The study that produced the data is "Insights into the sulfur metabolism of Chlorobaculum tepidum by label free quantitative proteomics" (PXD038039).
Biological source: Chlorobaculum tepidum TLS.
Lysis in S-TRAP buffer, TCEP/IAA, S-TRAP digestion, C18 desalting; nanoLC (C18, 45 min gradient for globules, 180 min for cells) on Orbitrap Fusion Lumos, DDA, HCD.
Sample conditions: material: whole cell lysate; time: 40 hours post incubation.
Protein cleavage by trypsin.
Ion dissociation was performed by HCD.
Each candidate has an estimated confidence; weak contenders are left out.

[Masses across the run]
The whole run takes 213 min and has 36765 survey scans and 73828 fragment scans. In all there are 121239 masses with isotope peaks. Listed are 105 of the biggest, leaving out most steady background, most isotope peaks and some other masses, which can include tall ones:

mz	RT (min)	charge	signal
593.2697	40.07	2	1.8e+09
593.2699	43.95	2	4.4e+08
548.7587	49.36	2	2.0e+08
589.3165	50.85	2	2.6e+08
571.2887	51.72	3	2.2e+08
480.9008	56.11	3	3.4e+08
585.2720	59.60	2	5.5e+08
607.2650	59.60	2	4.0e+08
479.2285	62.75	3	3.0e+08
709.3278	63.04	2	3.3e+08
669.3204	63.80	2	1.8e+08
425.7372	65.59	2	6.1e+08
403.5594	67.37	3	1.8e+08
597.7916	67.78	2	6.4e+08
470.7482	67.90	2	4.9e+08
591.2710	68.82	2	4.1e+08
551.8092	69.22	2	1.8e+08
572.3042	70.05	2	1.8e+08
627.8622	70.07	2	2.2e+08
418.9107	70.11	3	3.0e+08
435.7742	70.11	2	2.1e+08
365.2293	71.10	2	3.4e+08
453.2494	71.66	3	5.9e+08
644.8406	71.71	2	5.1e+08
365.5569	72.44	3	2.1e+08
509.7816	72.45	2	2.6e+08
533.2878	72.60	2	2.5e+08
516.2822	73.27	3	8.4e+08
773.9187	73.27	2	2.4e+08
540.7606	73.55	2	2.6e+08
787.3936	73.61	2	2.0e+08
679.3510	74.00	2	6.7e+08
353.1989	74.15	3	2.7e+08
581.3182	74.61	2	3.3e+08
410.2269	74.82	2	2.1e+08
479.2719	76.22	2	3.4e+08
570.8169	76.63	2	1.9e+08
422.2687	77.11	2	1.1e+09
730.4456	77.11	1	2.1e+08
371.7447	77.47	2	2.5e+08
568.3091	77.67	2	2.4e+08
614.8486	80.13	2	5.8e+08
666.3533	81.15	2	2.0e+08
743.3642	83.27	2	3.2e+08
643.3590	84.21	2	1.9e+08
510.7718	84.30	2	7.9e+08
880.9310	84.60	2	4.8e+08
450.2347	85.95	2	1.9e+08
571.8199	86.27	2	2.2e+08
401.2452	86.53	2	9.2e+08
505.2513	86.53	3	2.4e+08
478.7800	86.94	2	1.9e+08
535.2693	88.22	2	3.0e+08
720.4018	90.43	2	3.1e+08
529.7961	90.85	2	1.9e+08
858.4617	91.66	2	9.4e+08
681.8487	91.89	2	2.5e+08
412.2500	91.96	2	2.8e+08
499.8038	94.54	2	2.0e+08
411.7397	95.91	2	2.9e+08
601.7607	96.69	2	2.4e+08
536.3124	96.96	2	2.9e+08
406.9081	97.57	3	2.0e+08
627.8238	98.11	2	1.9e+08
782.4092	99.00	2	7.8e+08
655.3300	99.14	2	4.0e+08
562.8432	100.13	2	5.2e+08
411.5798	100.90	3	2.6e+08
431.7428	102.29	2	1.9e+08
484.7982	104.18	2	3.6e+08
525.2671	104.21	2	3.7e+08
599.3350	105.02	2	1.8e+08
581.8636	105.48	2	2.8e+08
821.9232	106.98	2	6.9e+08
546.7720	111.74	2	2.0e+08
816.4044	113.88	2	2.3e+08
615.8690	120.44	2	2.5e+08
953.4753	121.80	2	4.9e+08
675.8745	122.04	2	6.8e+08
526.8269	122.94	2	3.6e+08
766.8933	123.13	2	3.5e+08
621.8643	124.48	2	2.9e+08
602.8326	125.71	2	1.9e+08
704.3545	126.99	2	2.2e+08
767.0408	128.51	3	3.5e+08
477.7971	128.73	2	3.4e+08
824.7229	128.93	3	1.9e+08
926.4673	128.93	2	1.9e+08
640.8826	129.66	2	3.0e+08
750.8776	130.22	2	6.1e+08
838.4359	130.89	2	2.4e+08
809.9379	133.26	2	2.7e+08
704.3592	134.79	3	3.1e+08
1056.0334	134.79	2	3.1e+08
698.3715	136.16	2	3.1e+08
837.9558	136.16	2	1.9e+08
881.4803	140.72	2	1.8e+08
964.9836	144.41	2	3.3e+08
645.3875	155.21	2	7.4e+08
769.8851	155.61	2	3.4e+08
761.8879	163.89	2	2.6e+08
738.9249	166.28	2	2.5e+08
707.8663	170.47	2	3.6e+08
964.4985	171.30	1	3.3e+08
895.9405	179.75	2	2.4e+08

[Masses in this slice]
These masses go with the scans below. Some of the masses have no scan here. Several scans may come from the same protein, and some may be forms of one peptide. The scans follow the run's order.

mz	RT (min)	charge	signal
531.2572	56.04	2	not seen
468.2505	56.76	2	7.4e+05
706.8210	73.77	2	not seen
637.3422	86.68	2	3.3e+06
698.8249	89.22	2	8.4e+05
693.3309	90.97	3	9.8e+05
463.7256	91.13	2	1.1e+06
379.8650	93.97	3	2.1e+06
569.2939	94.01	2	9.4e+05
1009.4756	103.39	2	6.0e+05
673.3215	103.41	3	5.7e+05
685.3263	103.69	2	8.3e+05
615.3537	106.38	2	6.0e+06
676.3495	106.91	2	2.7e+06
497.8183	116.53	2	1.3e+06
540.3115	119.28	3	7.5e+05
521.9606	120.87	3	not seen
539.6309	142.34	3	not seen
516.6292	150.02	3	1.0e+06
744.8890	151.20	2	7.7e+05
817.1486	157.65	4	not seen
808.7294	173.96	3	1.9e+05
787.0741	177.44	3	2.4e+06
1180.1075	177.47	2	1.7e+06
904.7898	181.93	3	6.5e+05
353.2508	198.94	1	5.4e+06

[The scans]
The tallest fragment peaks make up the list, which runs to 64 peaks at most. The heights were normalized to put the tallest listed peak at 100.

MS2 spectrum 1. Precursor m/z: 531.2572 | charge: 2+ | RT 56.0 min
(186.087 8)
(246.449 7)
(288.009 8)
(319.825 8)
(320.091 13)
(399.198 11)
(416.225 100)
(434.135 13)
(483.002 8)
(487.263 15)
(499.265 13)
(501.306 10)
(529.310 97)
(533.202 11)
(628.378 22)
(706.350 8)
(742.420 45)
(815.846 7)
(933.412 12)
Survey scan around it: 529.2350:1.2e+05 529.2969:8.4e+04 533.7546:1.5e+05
First choice: DGM[Oxidation]NVLPSGR (confidence 0.90)
Interpreted peaks: b3 (320.091) | y4-NH3 (399.198) | y4 (416.225) | b4 (434.135) | y5 (529.310) | b5 (533.202) | y6 (628.378) | y7 (742.420)

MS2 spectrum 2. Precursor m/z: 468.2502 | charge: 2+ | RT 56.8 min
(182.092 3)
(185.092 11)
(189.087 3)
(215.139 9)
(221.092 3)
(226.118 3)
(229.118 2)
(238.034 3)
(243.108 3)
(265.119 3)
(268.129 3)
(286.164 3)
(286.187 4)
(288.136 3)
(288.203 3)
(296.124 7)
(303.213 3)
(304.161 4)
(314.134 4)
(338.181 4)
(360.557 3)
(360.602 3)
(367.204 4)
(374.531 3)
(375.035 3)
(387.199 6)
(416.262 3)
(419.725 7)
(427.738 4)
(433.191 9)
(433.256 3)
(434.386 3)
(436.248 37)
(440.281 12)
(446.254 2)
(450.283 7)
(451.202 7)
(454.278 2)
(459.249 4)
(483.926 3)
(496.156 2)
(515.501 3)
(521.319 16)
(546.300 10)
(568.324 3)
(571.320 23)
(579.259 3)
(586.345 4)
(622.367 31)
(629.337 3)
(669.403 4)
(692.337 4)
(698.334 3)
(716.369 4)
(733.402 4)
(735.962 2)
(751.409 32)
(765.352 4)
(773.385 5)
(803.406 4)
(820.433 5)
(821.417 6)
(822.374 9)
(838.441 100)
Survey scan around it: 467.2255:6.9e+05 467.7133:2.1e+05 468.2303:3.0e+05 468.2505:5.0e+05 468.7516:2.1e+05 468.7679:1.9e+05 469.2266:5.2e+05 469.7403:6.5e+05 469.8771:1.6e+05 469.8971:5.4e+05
First choice: PSETAFKR (confidence 0.99)
Interpreted peaks: b2 (185.092) | y2-NH3 (286.187) | b3-H2O (296.124) | y2 (303.213) | b3 (314.134) | y6-H2O^2+ (367.204) | y7^2+ (419.725) | y3-NH3 (433.256) | y3 (450.283) | precursor-H2O^2+ (459.249) | y4 (521.319) | y5 (622.367) | y6-H2O (733.402) | y6 (751.409) | y7-H2O (820.433) | y7-NH3 (821.417) | y7 (838.441)

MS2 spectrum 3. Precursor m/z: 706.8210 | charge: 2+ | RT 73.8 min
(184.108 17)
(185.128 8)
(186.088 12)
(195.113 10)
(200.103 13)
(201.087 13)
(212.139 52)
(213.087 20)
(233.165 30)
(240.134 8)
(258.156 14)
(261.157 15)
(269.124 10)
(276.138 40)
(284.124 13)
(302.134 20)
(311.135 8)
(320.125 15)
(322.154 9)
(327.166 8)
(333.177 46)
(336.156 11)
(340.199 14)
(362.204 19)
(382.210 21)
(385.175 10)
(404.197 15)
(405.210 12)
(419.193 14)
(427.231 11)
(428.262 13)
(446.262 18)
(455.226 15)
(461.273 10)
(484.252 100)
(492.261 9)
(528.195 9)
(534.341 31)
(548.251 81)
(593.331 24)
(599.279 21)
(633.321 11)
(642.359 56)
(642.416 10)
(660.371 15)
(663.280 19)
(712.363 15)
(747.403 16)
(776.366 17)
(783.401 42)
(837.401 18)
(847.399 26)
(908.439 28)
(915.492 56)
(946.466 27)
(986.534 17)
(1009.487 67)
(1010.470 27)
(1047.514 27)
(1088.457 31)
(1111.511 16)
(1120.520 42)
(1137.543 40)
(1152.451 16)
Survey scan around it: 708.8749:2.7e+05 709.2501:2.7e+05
First choice: TAETYALDPEM[Oxidation]R (confidence 0.99)
Interpreted peaks: y2-CH4SO (258.156) | b3-H2O (284.124) | b3 (302.134) | y2 (322.154) | b4-H2O (385.175) | y4-CH4SO (484.252) | y4 (548.251) | y5-CH4SO (599.279) | y5 (663.280) | y6-CH4SO (712.363) | y6 (776.366) | y7-CH4SO (783.401) | y7 (847.399) | y8-CH4SO (946.466) | y8 (1010.470) | y9-CH4SO (1047.514) | y9 (1111.511)

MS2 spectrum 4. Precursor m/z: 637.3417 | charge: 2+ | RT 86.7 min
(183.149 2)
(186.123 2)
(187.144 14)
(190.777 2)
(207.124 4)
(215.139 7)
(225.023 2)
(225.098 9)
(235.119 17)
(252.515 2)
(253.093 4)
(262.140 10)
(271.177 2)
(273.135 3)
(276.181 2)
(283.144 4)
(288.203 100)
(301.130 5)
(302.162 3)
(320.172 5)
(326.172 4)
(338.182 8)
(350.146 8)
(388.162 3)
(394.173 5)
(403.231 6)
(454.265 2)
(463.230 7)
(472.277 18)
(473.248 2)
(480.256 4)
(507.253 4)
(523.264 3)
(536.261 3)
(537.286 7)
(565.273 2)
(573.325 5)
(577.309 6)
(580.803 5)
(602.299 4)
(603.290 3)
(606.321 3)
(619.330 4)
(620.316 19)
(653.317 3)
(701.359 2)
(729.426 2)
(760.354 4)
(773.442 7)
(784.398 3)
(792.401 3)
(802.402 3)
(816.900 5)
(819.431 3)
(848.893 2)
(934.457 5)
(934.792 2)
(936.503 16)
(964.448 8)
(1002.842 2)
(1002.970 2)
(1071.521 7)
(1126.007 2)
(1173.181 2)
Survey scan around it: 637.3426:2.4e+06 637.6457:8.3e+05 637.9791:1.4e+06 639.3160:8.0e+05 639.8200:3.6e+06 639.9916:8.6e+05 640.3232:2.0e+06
First choice: ISHYSLTPLDK (confidence 0.99)
Interpreted peaks: y2 (262.140) | b3-H2O (320.172) | internal PLD (326.172) | b3 (338.182) | internal SHY (388.162) | y4-H2O (454.265) | y4 (472.277) | y9^2+ (537.286) | y5 (573.325) | y10^2+ (580.803) | b6 (701.359) | y7 (773.442) | b7-H2O (784.398) | b7 (802.402) | y8 (936.503)
Likely also present: TLLMM[Oxidation]PHHDNVVSTSGR (3+, m/z 637.64): b2 (215.139) | y5 (507.253) | y6 (606.321) | y8 (819.431) | y9 (934.457) | y10 (1071.521)

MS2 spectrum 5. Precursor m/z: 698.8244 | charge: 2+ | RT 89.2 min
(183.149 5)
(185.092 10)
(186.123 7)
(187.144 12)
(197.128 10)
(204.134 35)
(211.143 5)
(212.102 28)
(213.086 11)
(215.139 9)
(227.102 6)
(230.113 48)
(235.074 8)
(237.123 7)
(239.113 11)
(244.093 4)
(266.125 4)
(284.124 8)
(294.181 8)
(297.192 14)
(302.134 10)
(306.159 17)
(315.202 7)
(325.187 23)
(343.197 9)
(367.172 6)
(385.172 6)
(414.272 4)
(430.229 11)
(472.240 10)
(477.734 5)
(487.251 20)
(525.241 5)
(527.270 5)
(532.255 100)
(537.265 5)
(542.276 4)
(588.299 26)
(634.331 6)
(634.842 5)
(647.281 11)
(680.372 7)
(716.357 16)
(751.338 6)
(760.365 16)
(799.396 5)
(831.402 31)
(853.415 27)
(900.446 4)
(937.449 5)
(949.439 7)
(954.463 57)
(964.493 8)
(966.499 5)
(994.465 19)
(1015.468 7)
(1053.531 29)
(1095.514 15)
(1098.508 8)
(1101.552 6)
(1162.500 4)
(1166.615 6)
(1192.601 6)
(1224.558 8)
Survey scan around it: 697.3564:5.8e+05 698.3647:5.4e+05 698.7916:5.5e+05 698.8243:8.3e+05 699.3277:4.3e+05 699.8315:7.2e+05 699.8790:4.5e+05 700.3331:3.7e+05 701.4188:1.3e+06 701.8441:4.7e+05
Against scan 3, this peptide measures about 15.99 Da lighter. Recurring here: scan 3's b3. Shifted by that mass: scan 3's y2 to 306.159, y4 to 532.255, y5 to 647.281, y6 to 760.365, y7 to 831.402.
First choice: TAETYALDPEMR (confidence 0.99)
Interpreted peaks: b3-H2O (284.124) | b3 (302.134) | y2 (306.159) | b4-H2O (385.172) | y4 (532.255) | y5 (647.281) | y6 (760.365) | y7 (831.402) | y8 (994.465) | y9 (1095.514) | y10 (1224.558)
Likely also present: SM[Oxidation]M[Oxidation]DTVYNEFK (2+, m/z 698.79): b2 (235.074) | y2 (294.181) | y4 (537.265) | y6 (799.396) | y7 (900.446) | y8 (1015.468) | y9 (1162.500)

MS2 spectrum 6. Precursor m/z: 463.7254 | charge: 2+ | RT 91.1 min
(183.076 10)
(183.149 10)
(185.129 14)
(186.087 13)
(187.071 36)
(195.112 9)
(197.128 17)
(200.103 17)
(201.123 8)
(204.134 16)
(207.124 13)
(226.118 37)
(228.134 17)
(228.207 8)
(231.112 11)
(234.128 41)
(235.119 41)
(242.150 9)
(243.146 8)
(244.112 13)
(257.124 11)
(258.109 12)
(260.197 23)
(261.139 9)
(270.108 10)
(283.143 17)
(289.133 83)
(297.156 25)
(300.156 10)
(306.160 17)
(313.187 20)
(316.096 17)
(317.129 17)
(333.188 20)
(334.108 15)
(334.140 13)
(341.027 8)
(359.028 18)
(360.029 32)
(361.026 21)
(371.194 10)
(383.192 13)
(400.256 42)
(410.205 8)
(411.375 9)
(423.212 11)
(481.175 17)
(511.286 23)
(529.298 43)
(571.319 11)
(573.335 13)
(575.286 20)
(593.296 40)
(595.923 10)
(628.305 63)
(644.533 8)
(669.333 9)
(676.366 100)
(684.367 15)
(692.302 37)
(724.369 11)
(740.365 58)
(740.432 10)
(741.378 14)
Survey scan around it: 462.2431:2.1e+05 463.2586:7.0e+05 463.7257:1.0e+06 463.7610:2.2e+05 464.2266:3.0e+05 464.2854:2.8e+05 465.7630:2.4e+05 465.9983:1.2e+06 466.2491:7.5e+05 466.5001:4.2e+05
First choice: WFEGM[Oxidation]LK (confidence 0.90)
Interpreted peaks: y2 (260.197) | y5^2+ (297.156) | a2 (306.160) | y4-CH4SO (400.256) | y5-CH4SO (529.298) | y5-H2O (575.286) | y5 (593.296) | y6-CH4SO (676.366) | y6 (740.365)

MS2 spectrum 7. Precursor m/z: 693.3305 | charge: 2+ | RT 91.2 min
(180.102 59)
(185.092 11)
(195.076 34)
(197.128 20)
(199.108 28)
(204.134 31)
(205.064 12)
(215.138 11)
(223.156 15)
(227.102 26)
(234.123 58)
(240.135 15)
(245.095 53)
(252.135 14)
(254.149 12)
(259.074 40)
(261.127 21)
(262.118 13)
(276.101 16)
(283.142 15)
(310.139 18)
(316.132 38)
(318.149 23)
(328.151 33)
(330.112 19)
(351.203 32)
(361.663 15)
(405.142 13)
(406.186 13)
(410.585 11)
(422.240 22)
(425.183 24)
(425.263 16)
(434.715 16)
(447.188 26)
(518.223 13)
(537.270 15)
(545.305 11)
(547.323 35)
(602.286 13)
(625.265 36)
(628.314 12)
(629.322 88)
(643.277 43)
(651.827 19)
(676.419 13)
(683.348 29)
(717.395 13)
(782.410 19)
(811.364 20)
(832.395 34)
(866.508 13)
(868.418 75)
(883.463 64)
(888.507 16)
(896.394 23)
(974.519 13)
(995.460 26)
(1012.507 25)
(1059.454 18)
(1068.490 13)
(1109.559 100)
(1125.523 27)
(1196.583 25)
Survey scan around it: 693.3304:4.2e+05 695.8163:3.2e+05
First choice: LM[Oxidation]GAEPAYDAFGK (confidence 0.90)
Interpreted peaks: b2-CH4SO (197.128) | y2 (204.134) | b3-CH4SO (254.149) | b2 (261.127) | b3 (318.149) | y3 (351.203) | y4 (422.240) | y8^2+ (434.715) | b5 (518.223) | y5 (537.270) | y8 (868.418) | y10 (1068.490) | y11 (1125.523)

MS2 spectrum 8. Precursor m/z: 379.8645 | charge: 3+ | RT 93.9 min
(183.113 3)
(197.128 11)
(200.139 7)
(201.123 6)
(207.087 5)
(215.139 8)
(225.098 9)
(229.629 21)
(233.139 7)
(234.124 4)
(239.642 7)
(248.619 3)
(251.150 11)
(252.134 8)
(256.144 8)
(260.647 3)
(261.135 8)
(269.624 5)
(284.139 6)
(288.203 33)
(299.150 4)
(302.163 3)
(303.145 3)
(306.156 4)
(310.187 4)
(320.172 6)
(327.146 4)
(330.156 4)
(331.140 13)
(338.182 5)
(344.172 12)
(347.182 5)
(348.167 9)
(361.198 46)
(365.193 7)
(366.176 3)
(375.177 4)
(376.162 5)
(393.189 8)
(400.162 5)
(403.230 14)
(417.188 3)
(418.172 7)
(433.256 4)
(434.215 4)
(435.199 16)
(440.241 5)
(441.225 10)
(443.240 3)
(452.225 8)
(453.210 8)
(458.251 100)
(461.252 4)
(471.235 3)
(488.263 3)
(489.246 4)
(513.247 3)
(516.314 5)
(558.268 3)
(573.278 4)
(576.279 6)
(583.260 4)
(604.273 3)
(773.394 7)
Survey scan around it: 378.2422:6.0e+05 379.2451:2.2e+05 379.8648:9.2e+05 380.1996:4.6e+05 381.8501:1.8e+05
First choice: NIHSIDPWR (confidence 0.99)
Interpreted peaks: internal SI-H2O (183.113) | a2 (200.139) | internal SI (201.123) | internal HS-H2O (207.087) | internal HS (225.098) | y3^2+ (229.629) | internal IH (251.150) | internal PW-CO (256.144) | internal PW (284.139) | internal IHS-H2O (320.172) | internal IHS (338.182) | y2-NH3 (344.172) | b3-H2O (347.182) | b3-NH3 (348.167) | y2 (361.198) | b3 (365.193) | b4-H2O (434.215) | b4-NH3 (435.199) | y3-H2O (440.241) | y3-NH3 (441.225) | b4 (452.225) | internal HSID (453.210) | y3 (458.251) | y4 (573.278) | y6 (773.394)

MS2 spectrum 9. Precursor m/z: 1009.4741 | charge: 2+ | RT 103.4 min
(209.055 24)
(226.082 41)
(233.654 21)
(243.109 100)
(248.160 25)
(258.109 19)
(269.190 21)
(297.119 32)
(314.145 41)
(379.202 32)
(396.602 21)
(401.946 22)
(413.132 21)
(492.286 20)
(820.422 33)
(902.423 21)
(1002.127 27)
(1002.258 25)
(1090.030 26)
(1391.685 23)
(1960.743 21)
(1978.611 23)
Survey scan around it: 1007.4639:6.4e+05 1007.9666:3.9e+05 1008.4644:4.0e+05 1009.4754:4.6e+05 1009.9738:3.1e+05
First choice: NQAQGEDVEQVQEAIMTK (confidence 0.90)
Interpreted peaks: b2-NH3 (226.082) | b2 (243.109) | y2 (248.160) | internal EQ (258.109) | b3-NH3 (297.119) | b3 (314.145) | y3 (379.202) | y4 (492.286) | y7 (820.422)

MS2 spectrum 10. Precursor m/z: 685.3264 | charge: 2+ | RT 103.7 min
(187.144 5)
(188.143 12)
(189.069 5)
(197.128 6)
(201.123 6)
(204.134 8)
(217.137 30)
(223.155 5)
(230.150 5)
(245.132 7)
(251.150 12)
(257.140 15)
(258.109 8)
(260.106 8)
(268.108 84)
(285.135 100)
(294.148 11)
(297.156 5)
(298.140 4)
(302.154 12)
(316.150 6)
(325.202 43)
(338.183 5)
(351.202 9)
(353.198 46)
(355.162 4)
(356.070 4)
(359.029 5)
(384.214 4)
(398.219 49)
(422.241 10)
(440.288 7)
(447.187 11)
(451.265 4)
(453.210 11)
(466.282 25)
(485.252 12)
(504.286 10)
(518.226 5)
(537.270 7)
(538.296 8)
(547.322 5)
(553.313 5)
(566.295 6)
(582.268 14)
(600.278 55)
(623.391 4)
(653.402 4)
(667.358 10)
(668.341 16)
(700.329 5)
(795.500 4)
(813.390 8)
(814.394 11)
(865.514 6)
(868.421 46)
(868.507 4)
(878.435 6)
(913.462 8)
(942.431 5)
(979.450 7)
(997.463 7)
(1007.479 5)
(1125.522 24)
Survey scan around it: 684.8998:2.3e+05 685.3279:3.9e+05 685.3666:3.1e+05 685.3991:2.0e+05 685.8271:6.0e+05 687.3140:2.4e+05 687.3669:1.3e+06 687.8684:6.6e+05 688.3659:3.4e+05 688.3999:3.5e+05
Against scan 7, the neutral mass is about 16.01 Da lighter. The peaks in common include that scan's y2, y3, y4, y5, y8 and y11.
First choice: LMGAEPAYDAFGK (confidence 0.99)
Interpreted peaks: y2 (204.134) | a2 (217.137) | b2 (245.132) | b3 (302.154) | y3 (351.202) | y4 (422.241) | y5 (537.270) | y6 (700.329) | y8 (868.421) | y9-H2O (979.450) | y9 (997.463) | y11 (1125.522)

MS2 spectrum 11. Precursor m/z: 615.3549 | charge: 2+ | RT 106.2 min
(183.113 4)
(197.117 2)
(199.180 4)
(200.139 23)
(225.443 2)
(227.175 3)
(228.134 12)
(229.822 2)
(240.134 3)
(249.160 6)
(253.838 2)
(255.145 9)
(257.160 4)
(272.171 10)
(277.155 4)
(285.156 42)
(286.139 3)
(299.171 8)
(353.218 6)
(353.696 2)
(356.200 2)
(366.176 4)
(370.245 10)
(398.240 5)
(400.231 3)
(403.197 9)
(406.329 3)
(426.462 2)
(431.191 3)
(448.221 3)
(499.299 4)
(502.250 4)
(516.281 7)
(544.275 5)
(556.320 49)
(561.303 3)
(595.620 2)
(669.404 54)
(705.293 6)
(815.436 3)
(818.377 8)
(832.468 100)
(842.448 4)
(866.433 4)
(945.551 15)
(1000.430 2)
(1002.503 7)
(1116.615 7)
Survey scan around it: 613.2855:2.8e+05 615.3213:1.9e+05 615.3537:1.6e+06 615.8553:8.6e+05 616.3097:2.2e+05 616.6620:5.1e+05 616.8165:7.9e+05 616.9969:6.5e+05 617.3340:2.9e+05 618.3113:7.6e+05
First choice: LGNIYIGVQPR (confidence 0.99)
Interpreted peaks: internal NI-CO (200.139) | internal NI (228.134) | internal IY-CO (249.160) | y2-NH3 (255.145) | a3 (257.160) | y2 (272.171) | internal IY (277.155) | b3 (285.156) | a4 (370.245) | b4 (398.240) | y3 (400.231) | internal GNIY (448.221) | y4 (499.299) | b5-NH3 (544.275) | y5 (556.320) | b5 (561.303) | y6 (669.404) | y7-NH3 (815.436) | y7 (832.468) | y8 (945.551) | y10 (1116.615)

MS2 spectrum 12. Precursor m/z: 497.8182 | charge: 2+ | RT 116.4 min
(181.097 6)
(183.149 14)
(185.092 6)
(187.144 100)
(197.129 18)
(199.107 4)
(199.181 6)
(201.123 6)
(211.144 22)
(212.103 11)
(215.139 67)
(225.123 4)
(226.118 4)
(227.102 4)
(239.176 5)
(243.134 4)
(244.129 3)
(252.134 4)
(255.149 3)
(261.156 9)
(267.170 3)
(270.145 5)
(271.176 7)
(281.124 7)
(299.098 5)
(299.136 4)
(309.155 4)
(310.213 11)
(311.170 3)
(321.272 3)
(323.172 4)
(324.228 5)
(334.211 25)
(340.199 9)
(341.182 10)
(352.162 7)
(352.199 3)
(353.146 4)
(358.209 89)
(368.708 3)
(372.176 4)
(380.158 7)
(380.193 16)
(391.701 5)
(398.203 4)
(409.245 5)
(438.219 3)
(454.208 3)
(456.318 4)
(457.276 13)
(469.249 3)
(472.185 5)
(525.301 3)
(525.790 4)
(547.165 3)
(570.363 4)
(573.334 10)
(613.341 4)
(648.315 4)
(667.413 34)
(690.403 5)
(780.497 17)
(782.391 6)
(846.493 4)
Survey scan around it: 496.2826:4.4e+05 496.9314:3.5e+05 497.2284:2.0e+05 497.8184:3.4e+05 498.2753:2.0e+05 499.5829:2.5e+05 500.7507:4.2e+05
First choice: TILPLVPNK (confidence 0.99)
Interpreted peaks: internal LP-CO (183.149) | a2 (187.144) | b2-H2O (197.129) | internal LP (211.144) | internal PN (212.103) | b2 (215.139) | y2-NH3 (244.129) | y2 (261.156) | b3-H2O (310.213) | internal VPN (311.170) | internal ILP (324.228) | y6^2+ (334.211) | y3-H2O (340.199) | y3-NH3 (341.182) | y3 (358.209) | y4 (457.276) | y5 (570.363) | y6 (667.413) | y7 (780.497)

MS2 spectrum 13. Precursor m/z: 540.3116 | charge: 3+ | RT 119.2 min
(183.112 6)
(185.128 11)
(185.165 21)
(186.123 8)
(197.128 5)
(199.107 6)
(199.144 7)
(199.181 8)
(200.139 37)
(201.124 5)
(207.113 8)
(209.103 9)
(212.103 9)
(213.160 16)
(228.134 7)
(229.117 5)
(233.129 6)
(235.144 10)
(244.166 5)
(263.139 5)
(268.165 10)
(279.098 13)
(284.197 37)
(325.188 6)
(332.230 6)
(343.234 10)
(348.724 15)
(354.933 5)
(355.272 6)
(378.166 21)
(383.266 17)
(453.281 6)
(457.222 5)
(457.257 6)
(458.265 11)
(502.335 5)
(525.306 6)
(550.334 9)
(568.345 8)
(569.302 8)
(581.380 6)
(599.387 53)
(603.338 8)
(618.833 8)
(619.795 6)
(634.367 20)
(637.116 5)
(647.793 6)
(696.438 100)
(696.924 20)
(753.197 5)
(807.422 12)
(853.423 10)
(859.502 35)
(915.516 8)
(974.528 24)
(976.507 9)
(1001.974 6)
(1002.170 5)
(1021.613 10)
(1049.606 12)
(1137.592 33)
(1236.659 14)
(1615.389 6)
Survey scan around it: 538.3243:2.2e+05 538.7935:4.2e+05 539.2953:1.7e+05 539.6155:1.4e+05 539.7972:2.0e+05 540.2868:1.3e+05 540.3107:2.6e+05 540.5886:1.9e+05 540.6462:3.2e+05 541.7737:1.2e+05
First choice: VALVVYDYPPGLGKK (confidence 0.98)
Interpreted peaks: internal AL (185.128) | internal LV-CO (185.165) | internal GK (186.123) | internal VV (199.144) | internal LV (213.160) | internal GLG (228.134) | internal VY-CO (235.144) | internal VY (263.139) | internal PGL (268.165) | internal YD (279.098) | b3 (284.197) | internal PGLG (325.188) | y3 (332.230) | y7^2+ (348.724) | a4 (355.272) | internal VYD (378.166) | b4 (383.266) | internal PGLGK (453.281) | y5 (502.335) | internal PPGLGK (550.334) | y10^2+ (569.302) | y6 (599.387) | y11^2+ (618.833) | y7 (696.438) | y8 (859.502) | y9 (974.528) | y10 (1137.592) | y11 (1236.659)

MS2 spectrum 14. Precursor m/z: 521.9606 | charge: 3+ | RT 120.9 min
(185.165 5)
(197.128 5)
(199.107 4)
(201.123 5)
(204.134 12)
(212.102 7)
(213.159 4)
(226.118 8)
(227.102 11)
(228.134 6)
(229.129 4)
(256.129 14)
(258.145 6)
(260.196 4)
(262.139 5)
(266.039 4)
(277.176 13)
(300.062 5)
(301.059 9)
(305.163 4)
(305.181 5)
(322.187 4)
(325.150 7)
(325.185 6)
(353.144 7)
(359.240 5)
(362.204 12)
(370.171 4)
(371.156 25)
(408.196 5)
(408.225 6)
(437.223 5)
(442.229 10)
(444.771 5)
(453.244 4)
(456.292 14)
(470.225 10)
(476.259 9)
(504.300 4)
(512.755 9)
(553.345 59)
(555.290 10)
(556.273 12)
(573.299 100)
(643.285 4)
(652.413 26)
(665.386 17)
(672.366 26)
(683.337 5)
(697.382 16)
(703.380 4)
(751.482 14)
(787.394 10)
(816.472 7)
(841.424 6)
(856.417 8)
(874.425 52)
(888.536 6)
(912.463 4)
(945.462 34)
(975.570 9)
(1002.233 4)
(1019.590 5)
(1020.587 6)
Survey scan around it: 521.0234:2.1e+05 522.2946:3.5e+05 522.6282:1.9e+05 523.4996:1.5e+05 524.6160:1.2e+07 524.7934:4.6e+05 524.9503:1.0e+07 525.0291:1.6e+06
First choice: GLATM[Oxidation]VSHVVPPLAR (confidence 0.99)
Interpreted peaks: y2-NH3 (229.129) | y5^2+ (277.176) | b4-H2O (325.185) | y3 (359.240) | y8^2+ (444.771) | y4 (456.292) | y5 (553.345) | y6 (652.413) | y13-CH4SO^2+ (665.386) | y13^2+ (697.382) | y7 (751.482) | y8 (888.536) | b9 (912.463) | y9 (975.570)

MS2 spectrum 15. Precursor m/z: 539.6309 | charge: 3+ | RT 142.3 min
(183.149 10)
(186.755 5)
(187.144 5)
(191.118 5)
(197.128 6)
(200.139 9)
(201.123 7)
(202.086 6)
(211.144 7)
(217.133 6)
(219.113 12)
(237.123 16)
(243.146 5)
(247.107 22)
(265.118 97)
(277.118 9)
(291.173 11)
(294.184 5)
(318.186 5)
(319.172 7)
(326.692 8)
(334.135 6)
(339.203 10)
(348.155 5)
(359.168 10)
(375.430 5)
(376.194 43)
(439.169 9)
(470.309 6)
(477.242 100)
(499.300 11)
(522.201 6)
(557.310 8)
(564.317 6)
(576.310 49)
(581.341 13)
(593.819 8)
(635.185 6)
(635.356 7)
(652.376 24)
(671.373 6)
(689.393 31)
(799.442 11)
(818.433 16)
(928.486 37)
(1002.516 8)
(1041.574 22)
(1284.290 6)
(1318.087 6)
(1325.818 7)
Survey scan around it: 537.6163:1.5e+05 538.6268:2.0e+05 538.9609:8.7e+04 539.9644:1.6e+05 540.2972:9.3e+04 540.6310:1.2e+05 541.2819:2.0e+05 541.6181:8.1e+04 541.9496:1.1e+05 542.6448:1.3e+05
First choice: KNPLQAFELVTGGSR (confidence 0.99)
Interpreted peaks: internal PL-CO (183.149) | internal AF-CO (191.118) | internal VT (201.123) | internal PL (211.144) | internal AF (219.113) | b2 (243.146) | internal FE (277.118) | b5^2+ (291.173) | y3 (319.172) | b6^2+ (326.692) | internal PLQ (339.203) | internal AFE (348.155) | y4-NH3 (359.168) | y4 (376.194) | y5 (477.242) | internal PLQAF (557.310) | b5-NH3 (564.317) | y6 (576.310) | b5 (581.341) | b6-NH3 (635.356) | b6 (652.376) | y7 (689.393) | b7 (799.442) | y8 (818.433) | b8 (928.486) | b9 (1041.574)

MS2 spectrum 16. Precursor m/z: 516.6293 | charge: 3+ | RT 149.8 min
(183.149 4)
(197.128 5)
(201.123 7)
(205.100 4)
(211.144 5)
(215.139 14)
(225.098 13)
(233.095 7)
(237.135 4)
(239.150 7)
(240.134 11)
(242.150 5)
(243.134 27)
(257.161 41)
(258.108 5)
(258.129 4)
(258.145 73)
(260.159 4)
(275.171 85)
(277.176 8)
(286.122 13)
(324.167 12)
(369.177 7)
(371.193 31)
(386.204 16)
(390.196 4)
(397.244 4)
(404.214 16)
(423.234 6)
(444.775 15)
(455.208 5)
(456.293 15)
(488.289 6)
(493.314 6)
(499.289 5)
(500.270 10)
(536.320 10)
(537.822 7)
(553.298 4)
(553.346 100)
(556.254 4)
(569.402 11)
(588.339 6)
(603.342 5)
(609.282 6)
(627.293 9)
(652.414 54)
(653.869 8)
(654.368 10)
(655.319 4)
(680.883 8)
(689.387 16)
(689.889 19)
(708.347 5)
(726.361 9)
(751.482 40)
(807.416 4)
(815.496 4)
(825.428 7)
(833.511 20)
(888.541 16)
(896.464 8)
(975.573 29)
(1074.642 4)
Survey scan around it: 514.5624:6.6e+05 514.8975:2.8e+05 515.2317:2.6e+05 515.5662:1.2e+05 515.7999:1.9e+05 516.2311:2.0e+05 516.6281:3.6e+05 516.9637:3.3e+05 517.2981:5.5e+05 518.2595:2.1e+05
Against scan 14, the neutral mass is about 15.99 Da lighter. Shared peaks include scan 14's y4, y5, y5^2+, y6, y7, y8, y8^2+ and y9. Shifted by that mass, divided by the ion's charge: that scan's b9 to 896.464, y13^2+ to 689.387.
First choice: GLATMVSHVVPPLAR (confidence 0.99)
Interpreted peaks: b3 (242.150) | y5^2+ (277.176) | internal VSH (324.167) | b8-H2O^2+ (390.196) | internal VSHV (423.234) | y8^2+ (444.775) | internal MVSH (455.208) | y4 (456.293) | y9^2+ (488.289) | y5-NH3 (536.320) | y10^2+ (537.822) | y5 (553.346) | y11^2+ (603.342) | y6 (652.414) | y12^2+ (653.869) | y12^2+ isotope (654.368) | y13^2+ (689.387) | y13^2+ isotope (689.889) | y7 (751.482) | y8 (888.541) | b9 (896.464) | y9 (975.573) | y10 (1074.642)

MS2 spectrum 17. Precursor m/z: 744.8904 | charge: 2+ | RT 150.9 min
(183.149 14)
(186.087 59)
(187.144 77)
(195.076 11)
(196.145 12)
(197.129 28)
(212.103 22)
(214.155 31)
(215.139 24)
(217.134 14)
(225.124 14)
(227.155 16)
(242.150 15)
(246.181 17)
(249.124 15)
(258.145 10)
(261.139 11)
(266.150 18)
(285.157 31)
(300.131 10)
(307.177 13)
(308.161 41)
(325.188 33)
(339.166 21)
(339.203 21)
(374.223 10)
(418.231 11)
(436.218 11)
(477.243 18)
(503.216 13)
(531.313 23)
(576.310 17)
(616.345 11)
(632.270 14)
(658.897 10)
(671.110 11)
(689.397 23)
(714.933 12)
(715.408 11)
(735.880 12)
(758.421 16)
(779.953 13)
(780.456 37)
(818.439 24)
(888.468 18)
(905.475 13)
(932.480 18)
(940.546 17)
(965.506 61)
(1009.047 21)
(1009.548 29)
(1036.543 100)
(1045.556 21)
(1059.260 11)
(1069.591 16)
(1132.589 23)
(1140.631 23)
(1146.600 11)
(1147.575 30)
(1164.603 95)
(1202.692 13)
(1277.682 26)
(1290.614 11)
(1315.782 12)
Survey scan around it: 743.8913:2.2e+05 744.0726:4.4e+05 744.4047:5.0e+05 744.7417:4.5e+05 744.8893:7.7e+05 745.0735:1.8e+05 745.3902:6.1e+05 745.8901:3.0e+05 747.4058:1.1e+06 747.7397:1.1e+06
Relative to scan 15, the neutral mass is about 128.10 Da lighter. The peaks in common include that scan's y5, y6, y7 and y8.
First choice: NPLQAFELVTGGSR (confidence 0.99)
Interpreted peaks: b2-NH3 (195.076) | b2 (212.103) | internal VTG (258.145) | b3-H2O (307.177) | b3-NH3 (308.161) | b3 (325.188) | internal PLQ (339.203) | b4-NH3 (436.218) | y5 (477.243) | y6 (576.310) | y7 (689.397) | y8 (818.439) | y9 (965.506) | y10 (1036.543) | y11-H2O (1146.600) | y11-NH3 (1147.575) | y11 (1164.603) | y12 (1277.682)
Likely also present: ANVAEVM[Oxidation]NIIGDVK (2+, m/z 744.89): b2 (186.087) | y2 (246.181) | b3 (285.157) | y4 (418.231) | y5 (531.313) | y8 (905.475)

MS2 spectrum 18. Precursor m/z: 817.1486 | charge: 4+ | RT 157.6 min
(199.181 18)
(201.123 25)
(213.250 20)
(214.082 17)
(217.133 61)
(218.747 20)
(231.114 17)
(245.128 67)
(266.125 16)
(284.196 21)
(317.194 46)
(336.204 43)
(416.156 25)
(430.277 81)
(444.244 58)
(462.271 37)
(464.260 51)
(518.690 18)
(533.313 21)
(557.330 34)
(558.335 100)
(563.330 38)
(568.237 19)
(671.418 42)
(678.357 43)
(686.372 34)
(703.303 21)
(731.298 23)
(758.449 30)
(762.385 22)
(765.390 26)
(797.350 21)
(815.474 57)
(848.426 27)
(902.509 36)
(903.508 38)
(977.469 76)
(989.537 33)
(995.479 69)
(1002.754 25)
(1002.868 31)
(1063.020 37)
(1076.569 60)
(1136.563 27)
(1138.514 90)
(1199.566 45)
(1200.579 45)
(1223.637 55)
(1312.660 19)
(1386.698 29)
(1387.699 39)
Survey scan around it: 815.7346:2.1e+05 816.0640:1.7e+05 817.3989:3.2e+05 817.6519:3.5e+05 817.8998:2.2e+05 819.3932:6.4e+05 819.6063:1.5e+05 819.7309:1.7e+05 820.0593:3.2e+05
First choice: VVHQVDSTEFGISDIDHYFSSSGSLQLAAR (confidence 0.99)
Interpreted peaks: internal IS (201.123) | internal HQ (266.125) | y3 (317.194) | b3 (336.204) | internal DHY (416.156) | y4 (430.277) | b4 (464.260) | y5 (558.335) | b5 (563.330) | y6 (671.418) | b6 (678.357) | y7 (758.449) | y14^2+ (762.385) | b7 (765.390) | y8 (815.474) | b8-H2O (848.426) | y9 (902.509) | y9 isotope (903.508) | y18^2+ (977.469) | y10 (989.537) | b9 (995.479) | y11 (1076.569) | b11 (1199.566) | y22^2+ (1200.579) | y12 (1223.637) | b12 (1312.660) | y13 (1386.698) | y13 isotope (1387.699)

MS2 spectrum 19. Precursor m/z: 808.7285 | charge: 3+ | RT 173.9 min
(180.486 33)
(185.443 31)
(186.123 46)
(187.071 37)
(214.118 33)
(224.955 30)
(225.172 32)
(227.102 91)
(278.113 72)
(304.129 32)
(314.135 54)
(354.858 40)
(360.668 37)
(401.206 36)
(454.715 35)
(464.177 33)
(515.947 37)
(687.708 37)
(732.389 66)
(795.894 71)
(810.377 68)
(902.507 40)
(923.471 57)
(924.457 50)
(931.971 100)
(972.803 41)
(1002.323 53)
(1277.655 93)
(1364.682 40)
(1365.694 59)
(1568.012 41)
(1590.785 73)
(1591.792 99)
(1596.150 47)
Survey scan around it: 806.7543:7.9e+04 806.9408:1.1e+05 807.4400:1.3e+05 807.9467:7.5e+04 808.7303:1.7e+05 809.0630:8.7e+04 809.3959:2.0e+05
First choice: EGYNVGTLPESPEKLFEMLDR (confidence 0.90)
Interpreted peaks: b2 (187.071) | internal PES (314.135) | b4 (464.177) | y13^2+ (795.894) | y6 (810.377) | y7 (923.471) | y10 (1277.655) | y11 (1364.682) | y11 isotope (1365.694) | y13 (1590.785) | y13 isotope (1591.792)

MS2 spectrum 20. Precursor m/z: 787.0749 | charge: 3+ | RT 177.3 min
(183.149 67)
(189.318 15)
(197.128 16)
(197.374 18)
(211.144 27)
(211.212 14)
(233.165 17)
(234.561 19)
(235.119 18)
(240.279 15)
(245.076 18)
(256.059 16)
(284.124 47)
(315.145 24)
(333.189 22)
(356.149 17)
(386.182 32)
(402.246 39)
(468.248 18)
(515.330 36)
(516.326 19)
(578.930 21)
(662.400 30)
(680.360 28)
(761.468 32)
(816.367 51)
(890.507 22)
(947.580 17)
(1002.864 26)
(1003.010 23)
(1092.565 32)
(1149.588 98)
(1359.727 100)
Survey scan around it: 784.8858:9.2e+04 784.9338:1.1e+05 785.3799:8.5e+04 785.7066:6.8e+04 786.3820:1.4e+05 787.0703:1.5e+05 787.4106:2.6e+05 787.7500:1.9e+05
First choice: WQAFPGEIAPIGSDEVFLGGLR (confidence 0.99)
Interpreted peaks: internal PI-CO (183.149) | internal PI (211.144) | internal DE (245.076) | internal PGE (284.124) | b2 (315.145) | b3 (386.182) | y4 (402.246) | internal PGEIA (468.248) | y5 (515.330) | y6 (662.400) | y13^2+ (680.360) | y7 (761.468) | b7 (816.367) | y8 (890.507) | y10 (1092.565) | y11 (1149.588) | y13 (1359.727)

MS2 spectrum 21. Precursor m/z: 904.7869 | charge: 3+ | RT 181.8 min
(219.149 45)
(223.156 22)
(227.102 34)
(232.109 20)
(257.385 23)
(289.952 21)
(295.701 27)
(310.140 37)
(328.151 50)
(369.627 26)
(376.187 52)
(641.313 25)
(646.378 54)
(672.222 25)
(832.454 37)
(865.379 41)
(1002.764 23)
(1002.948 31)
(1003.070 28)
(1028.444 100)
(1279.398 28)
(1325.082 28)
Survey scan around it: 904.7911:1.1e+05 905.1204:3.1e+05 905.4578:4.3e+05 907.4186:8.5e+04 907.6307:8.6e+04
First choice: HIAENDGQYPETIAEVIWGLDTIK (confidence 0.60)
Interpreted peaks: a2 (223.156) | internal PET-H2O (310.140) | internal PET (328.151) | internal PETIAE (641.313) | y6 (646.378) | y7 (832.454) | b8 (865.379) | b9 (1028.444)

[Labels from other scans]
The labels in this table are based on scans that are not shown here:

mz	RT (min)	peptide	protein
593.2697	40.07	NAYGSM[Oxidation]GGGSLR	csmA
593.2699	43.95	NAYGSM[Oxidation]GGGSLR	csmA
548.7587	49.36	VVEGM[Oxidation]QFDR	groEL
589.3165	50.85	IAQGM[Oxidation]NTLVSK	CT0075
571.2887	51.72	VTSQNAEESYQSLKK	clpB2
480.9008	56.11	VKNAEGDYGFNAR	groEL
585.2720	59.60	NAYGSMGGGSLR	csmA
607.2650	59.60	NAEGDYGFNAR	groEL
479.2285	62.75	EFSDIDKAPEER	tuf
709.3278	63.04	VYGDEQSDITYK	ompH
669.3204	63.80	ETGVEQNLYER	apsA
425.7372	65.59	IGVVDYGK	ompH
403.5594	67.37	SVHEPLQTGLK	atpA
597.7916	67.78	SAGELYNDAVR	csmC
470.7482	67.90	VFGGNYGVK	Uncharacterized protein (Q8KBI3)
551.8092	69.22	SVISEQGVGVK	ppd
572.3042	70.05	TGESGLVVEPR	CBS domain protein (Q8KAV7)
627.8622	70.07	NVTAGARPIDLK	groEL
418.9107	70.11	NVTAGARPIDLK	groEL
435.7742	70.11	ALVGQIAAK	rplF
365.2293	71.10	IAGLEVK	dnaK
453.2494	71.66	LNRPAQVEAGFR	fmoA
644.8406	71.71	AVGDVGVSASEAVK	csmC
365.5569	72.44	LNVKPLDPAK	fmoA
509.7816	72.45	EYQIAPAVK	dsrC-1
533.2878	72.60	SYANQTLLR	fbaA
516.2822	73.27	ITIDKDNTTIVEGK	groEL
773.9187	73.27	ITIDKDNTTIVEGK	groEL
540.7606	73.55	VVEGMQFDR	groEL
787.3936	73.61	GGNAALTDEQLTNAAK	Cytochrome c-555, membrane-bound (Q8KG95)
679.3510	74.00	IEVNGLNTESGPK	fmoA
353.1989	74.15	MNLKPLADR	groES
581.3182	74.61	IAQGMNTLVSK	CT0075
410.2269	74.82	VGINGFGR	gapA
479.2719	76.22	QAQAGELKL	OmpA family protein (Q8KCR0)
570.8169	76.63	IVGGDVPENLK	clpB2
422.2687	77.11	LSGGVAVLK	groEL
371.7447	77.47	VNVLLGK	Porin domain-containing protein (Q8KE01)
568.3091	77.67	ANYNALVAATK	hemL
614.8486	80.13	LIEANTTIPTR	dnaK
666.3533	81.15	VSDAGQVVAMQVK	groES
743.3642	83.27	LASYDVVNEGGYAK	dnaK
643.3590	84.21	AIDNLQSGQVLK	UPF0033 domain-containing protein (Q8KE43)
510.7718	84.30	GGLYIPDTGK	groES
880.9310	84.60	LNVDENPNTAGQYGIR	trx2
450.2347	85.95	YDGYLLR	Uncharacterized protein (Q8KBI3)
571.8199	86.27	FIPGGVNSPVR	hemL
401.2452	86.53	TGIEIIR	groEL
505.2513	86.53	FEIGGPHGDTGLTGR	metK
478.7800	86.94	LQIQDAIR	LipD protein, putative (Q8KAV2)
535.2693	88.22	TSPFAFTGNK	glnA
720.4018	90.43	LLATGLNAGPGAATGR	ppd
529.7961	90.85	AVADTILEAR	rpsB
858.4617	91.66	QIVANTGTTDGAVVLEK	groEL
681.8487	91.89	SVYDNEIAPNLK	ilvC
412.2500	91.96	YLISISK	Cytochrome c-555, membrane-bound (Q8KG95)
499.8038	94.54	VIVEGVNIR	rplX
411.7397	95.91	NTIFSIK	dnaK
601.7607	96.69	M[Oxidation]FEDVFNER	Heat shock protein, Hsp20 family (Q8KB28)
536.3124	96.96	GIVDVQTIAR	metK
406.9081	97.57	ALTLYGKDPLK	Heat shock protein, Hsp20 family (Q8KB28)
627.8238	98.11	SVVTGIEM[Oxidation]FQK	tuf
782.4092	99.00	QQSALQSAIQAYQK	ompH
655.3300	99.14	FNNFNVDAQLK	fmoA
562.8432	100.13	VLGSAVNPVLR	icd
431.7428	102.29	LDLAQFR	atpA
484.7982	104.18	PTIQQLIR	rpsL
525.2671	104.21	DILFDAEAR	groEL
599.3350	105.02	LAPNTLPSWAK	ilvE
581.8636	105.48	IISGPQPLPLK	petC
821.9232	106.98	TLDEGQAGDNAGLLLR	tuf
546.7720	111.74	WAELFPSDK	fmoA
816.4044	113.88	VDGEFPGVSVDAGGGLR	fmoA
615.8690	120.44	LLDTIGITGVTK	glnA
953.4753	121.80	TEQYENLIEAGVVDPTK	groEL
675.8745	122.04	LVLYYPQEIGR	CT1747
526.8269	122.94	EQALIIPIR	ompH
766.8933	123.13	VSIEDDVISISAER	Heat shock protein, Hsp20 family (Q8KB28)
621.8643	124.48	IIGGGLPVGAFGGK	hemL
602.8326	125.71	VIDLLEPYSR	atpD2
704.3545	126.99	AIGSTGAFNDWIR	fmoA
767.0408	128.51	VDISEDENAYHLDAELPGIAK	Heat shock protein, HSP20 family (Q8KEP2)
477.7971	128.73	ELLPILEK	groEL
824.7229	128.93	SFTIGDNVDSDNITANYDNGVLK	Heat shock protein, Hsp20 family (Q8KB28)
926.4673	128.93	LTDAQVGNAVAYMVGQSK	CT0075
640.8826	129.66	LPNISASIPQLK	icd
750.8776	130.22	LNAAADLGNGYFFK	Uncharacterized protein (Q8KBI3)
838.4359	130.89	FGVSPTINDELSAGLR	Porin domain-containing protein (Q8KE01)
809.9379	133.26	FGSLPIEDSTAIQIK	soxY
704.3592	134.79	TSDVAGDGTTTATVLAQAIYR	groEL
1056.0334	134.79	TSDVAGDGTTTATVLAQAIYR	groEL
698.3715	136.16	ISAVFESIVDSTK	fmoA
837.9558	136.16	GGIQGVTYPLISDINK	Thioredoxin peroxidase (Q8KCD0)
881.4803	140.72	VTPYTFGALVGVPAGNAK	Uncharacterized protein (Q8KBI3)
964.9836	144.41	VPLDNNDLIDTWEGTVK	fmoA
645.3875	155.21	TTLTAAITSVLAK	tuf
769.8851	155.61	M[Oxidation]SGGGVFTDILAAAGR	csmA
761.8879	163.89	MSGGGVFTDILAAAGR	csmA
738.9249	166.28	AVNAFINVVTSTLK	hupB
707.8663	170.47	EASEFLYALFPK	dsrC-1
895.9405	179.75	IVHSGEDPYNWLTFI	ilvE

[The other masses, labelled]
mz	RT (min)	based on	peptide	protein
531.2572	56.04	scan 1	DGM[Oxidation]NVLPSGR	bchH-3
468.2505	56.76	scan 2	PSETAFKR	bchH-3
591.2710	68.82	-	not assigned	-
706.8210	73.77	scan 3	TAETYALDPEM[Oxidation]R	bchH-3
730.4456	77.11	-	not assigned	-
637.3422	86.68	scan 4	ISHYSLTPLDK	bchH-3
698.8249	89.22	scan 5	TAETYALDPEMR	bchH-3
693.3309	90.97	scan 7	LM[Oxidation]GAEPAYDAFGK	bchH-3
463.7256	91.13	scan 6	WFEGM[Oxidation]LK	bchH-3
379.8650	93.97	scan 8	NIHSIDPWR	bchH-3
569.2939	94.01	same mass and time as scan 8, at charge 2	NIHSIDPWR	bchH-3
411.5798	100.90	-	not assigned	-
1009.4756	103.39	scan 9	NQAQGEDVEQVQEAIMTK	bchH-3
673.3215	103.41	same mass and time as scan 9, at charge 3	NQAQGEDVEQVQEAIMTK	bchH-3
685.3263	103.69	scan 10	LMGAEPAYDAFGK	bchH-3
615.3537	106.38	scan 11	LGNIYIGVQPR	bchH-3
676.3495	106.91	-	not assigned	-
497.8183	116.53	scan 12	TILPLVPNK	bchH-3
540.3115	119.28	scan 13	VALVVYDYPPGLGKK	bchH-3
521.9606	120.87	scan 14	GLATM[Oxidation]VSHVVPPLAR	bchH-3
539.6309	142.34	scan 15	KNPLQAFELVTGGSR	bchH-3
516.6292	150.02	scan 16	GLATMVSHVVPPLAR	bchH-3
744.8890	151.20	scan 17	NPLQAFELVTGGSR	bchH-3
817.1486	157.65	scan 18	VVHQVDSTEFGISDIDHYFSSSGSLQLAAR	bchH-3
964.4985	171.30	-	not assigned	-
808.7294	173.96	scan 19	EGYNVGTLPESPEKLFEMLDR	bchH-3
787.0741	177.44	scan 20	WQAFPGEIAPIGSDEVFLGGLR	bchH-3
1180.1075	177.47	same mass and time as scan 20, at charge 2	WQAFPGEIAPIGSDEVFLGGLR	bchH-3
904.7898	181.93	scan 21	HIAENDGQYPETIAEVIWGLDTIK (uncertain)	bchH-3, if the peptide is right
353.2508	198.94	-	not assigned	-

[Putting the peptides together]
- Scans 1, 2, 3, 4, 5, 6, 7, 8, 9, 10, 11, 12, 13, 14, 15, 16, 17, 18, 19 and 20: 17 peptides of magnesium chelatase (bchH-3, H2VFJ9). These scans cover residues 145-153, 408-422, 444-464, 501-533, 624-638, 659-676, 801-815, 868-886, 888-895, 942-965, 1094-1123, 1166-1172 and 1206-1217 of its 1271 residues. Scan 21 may belong here too.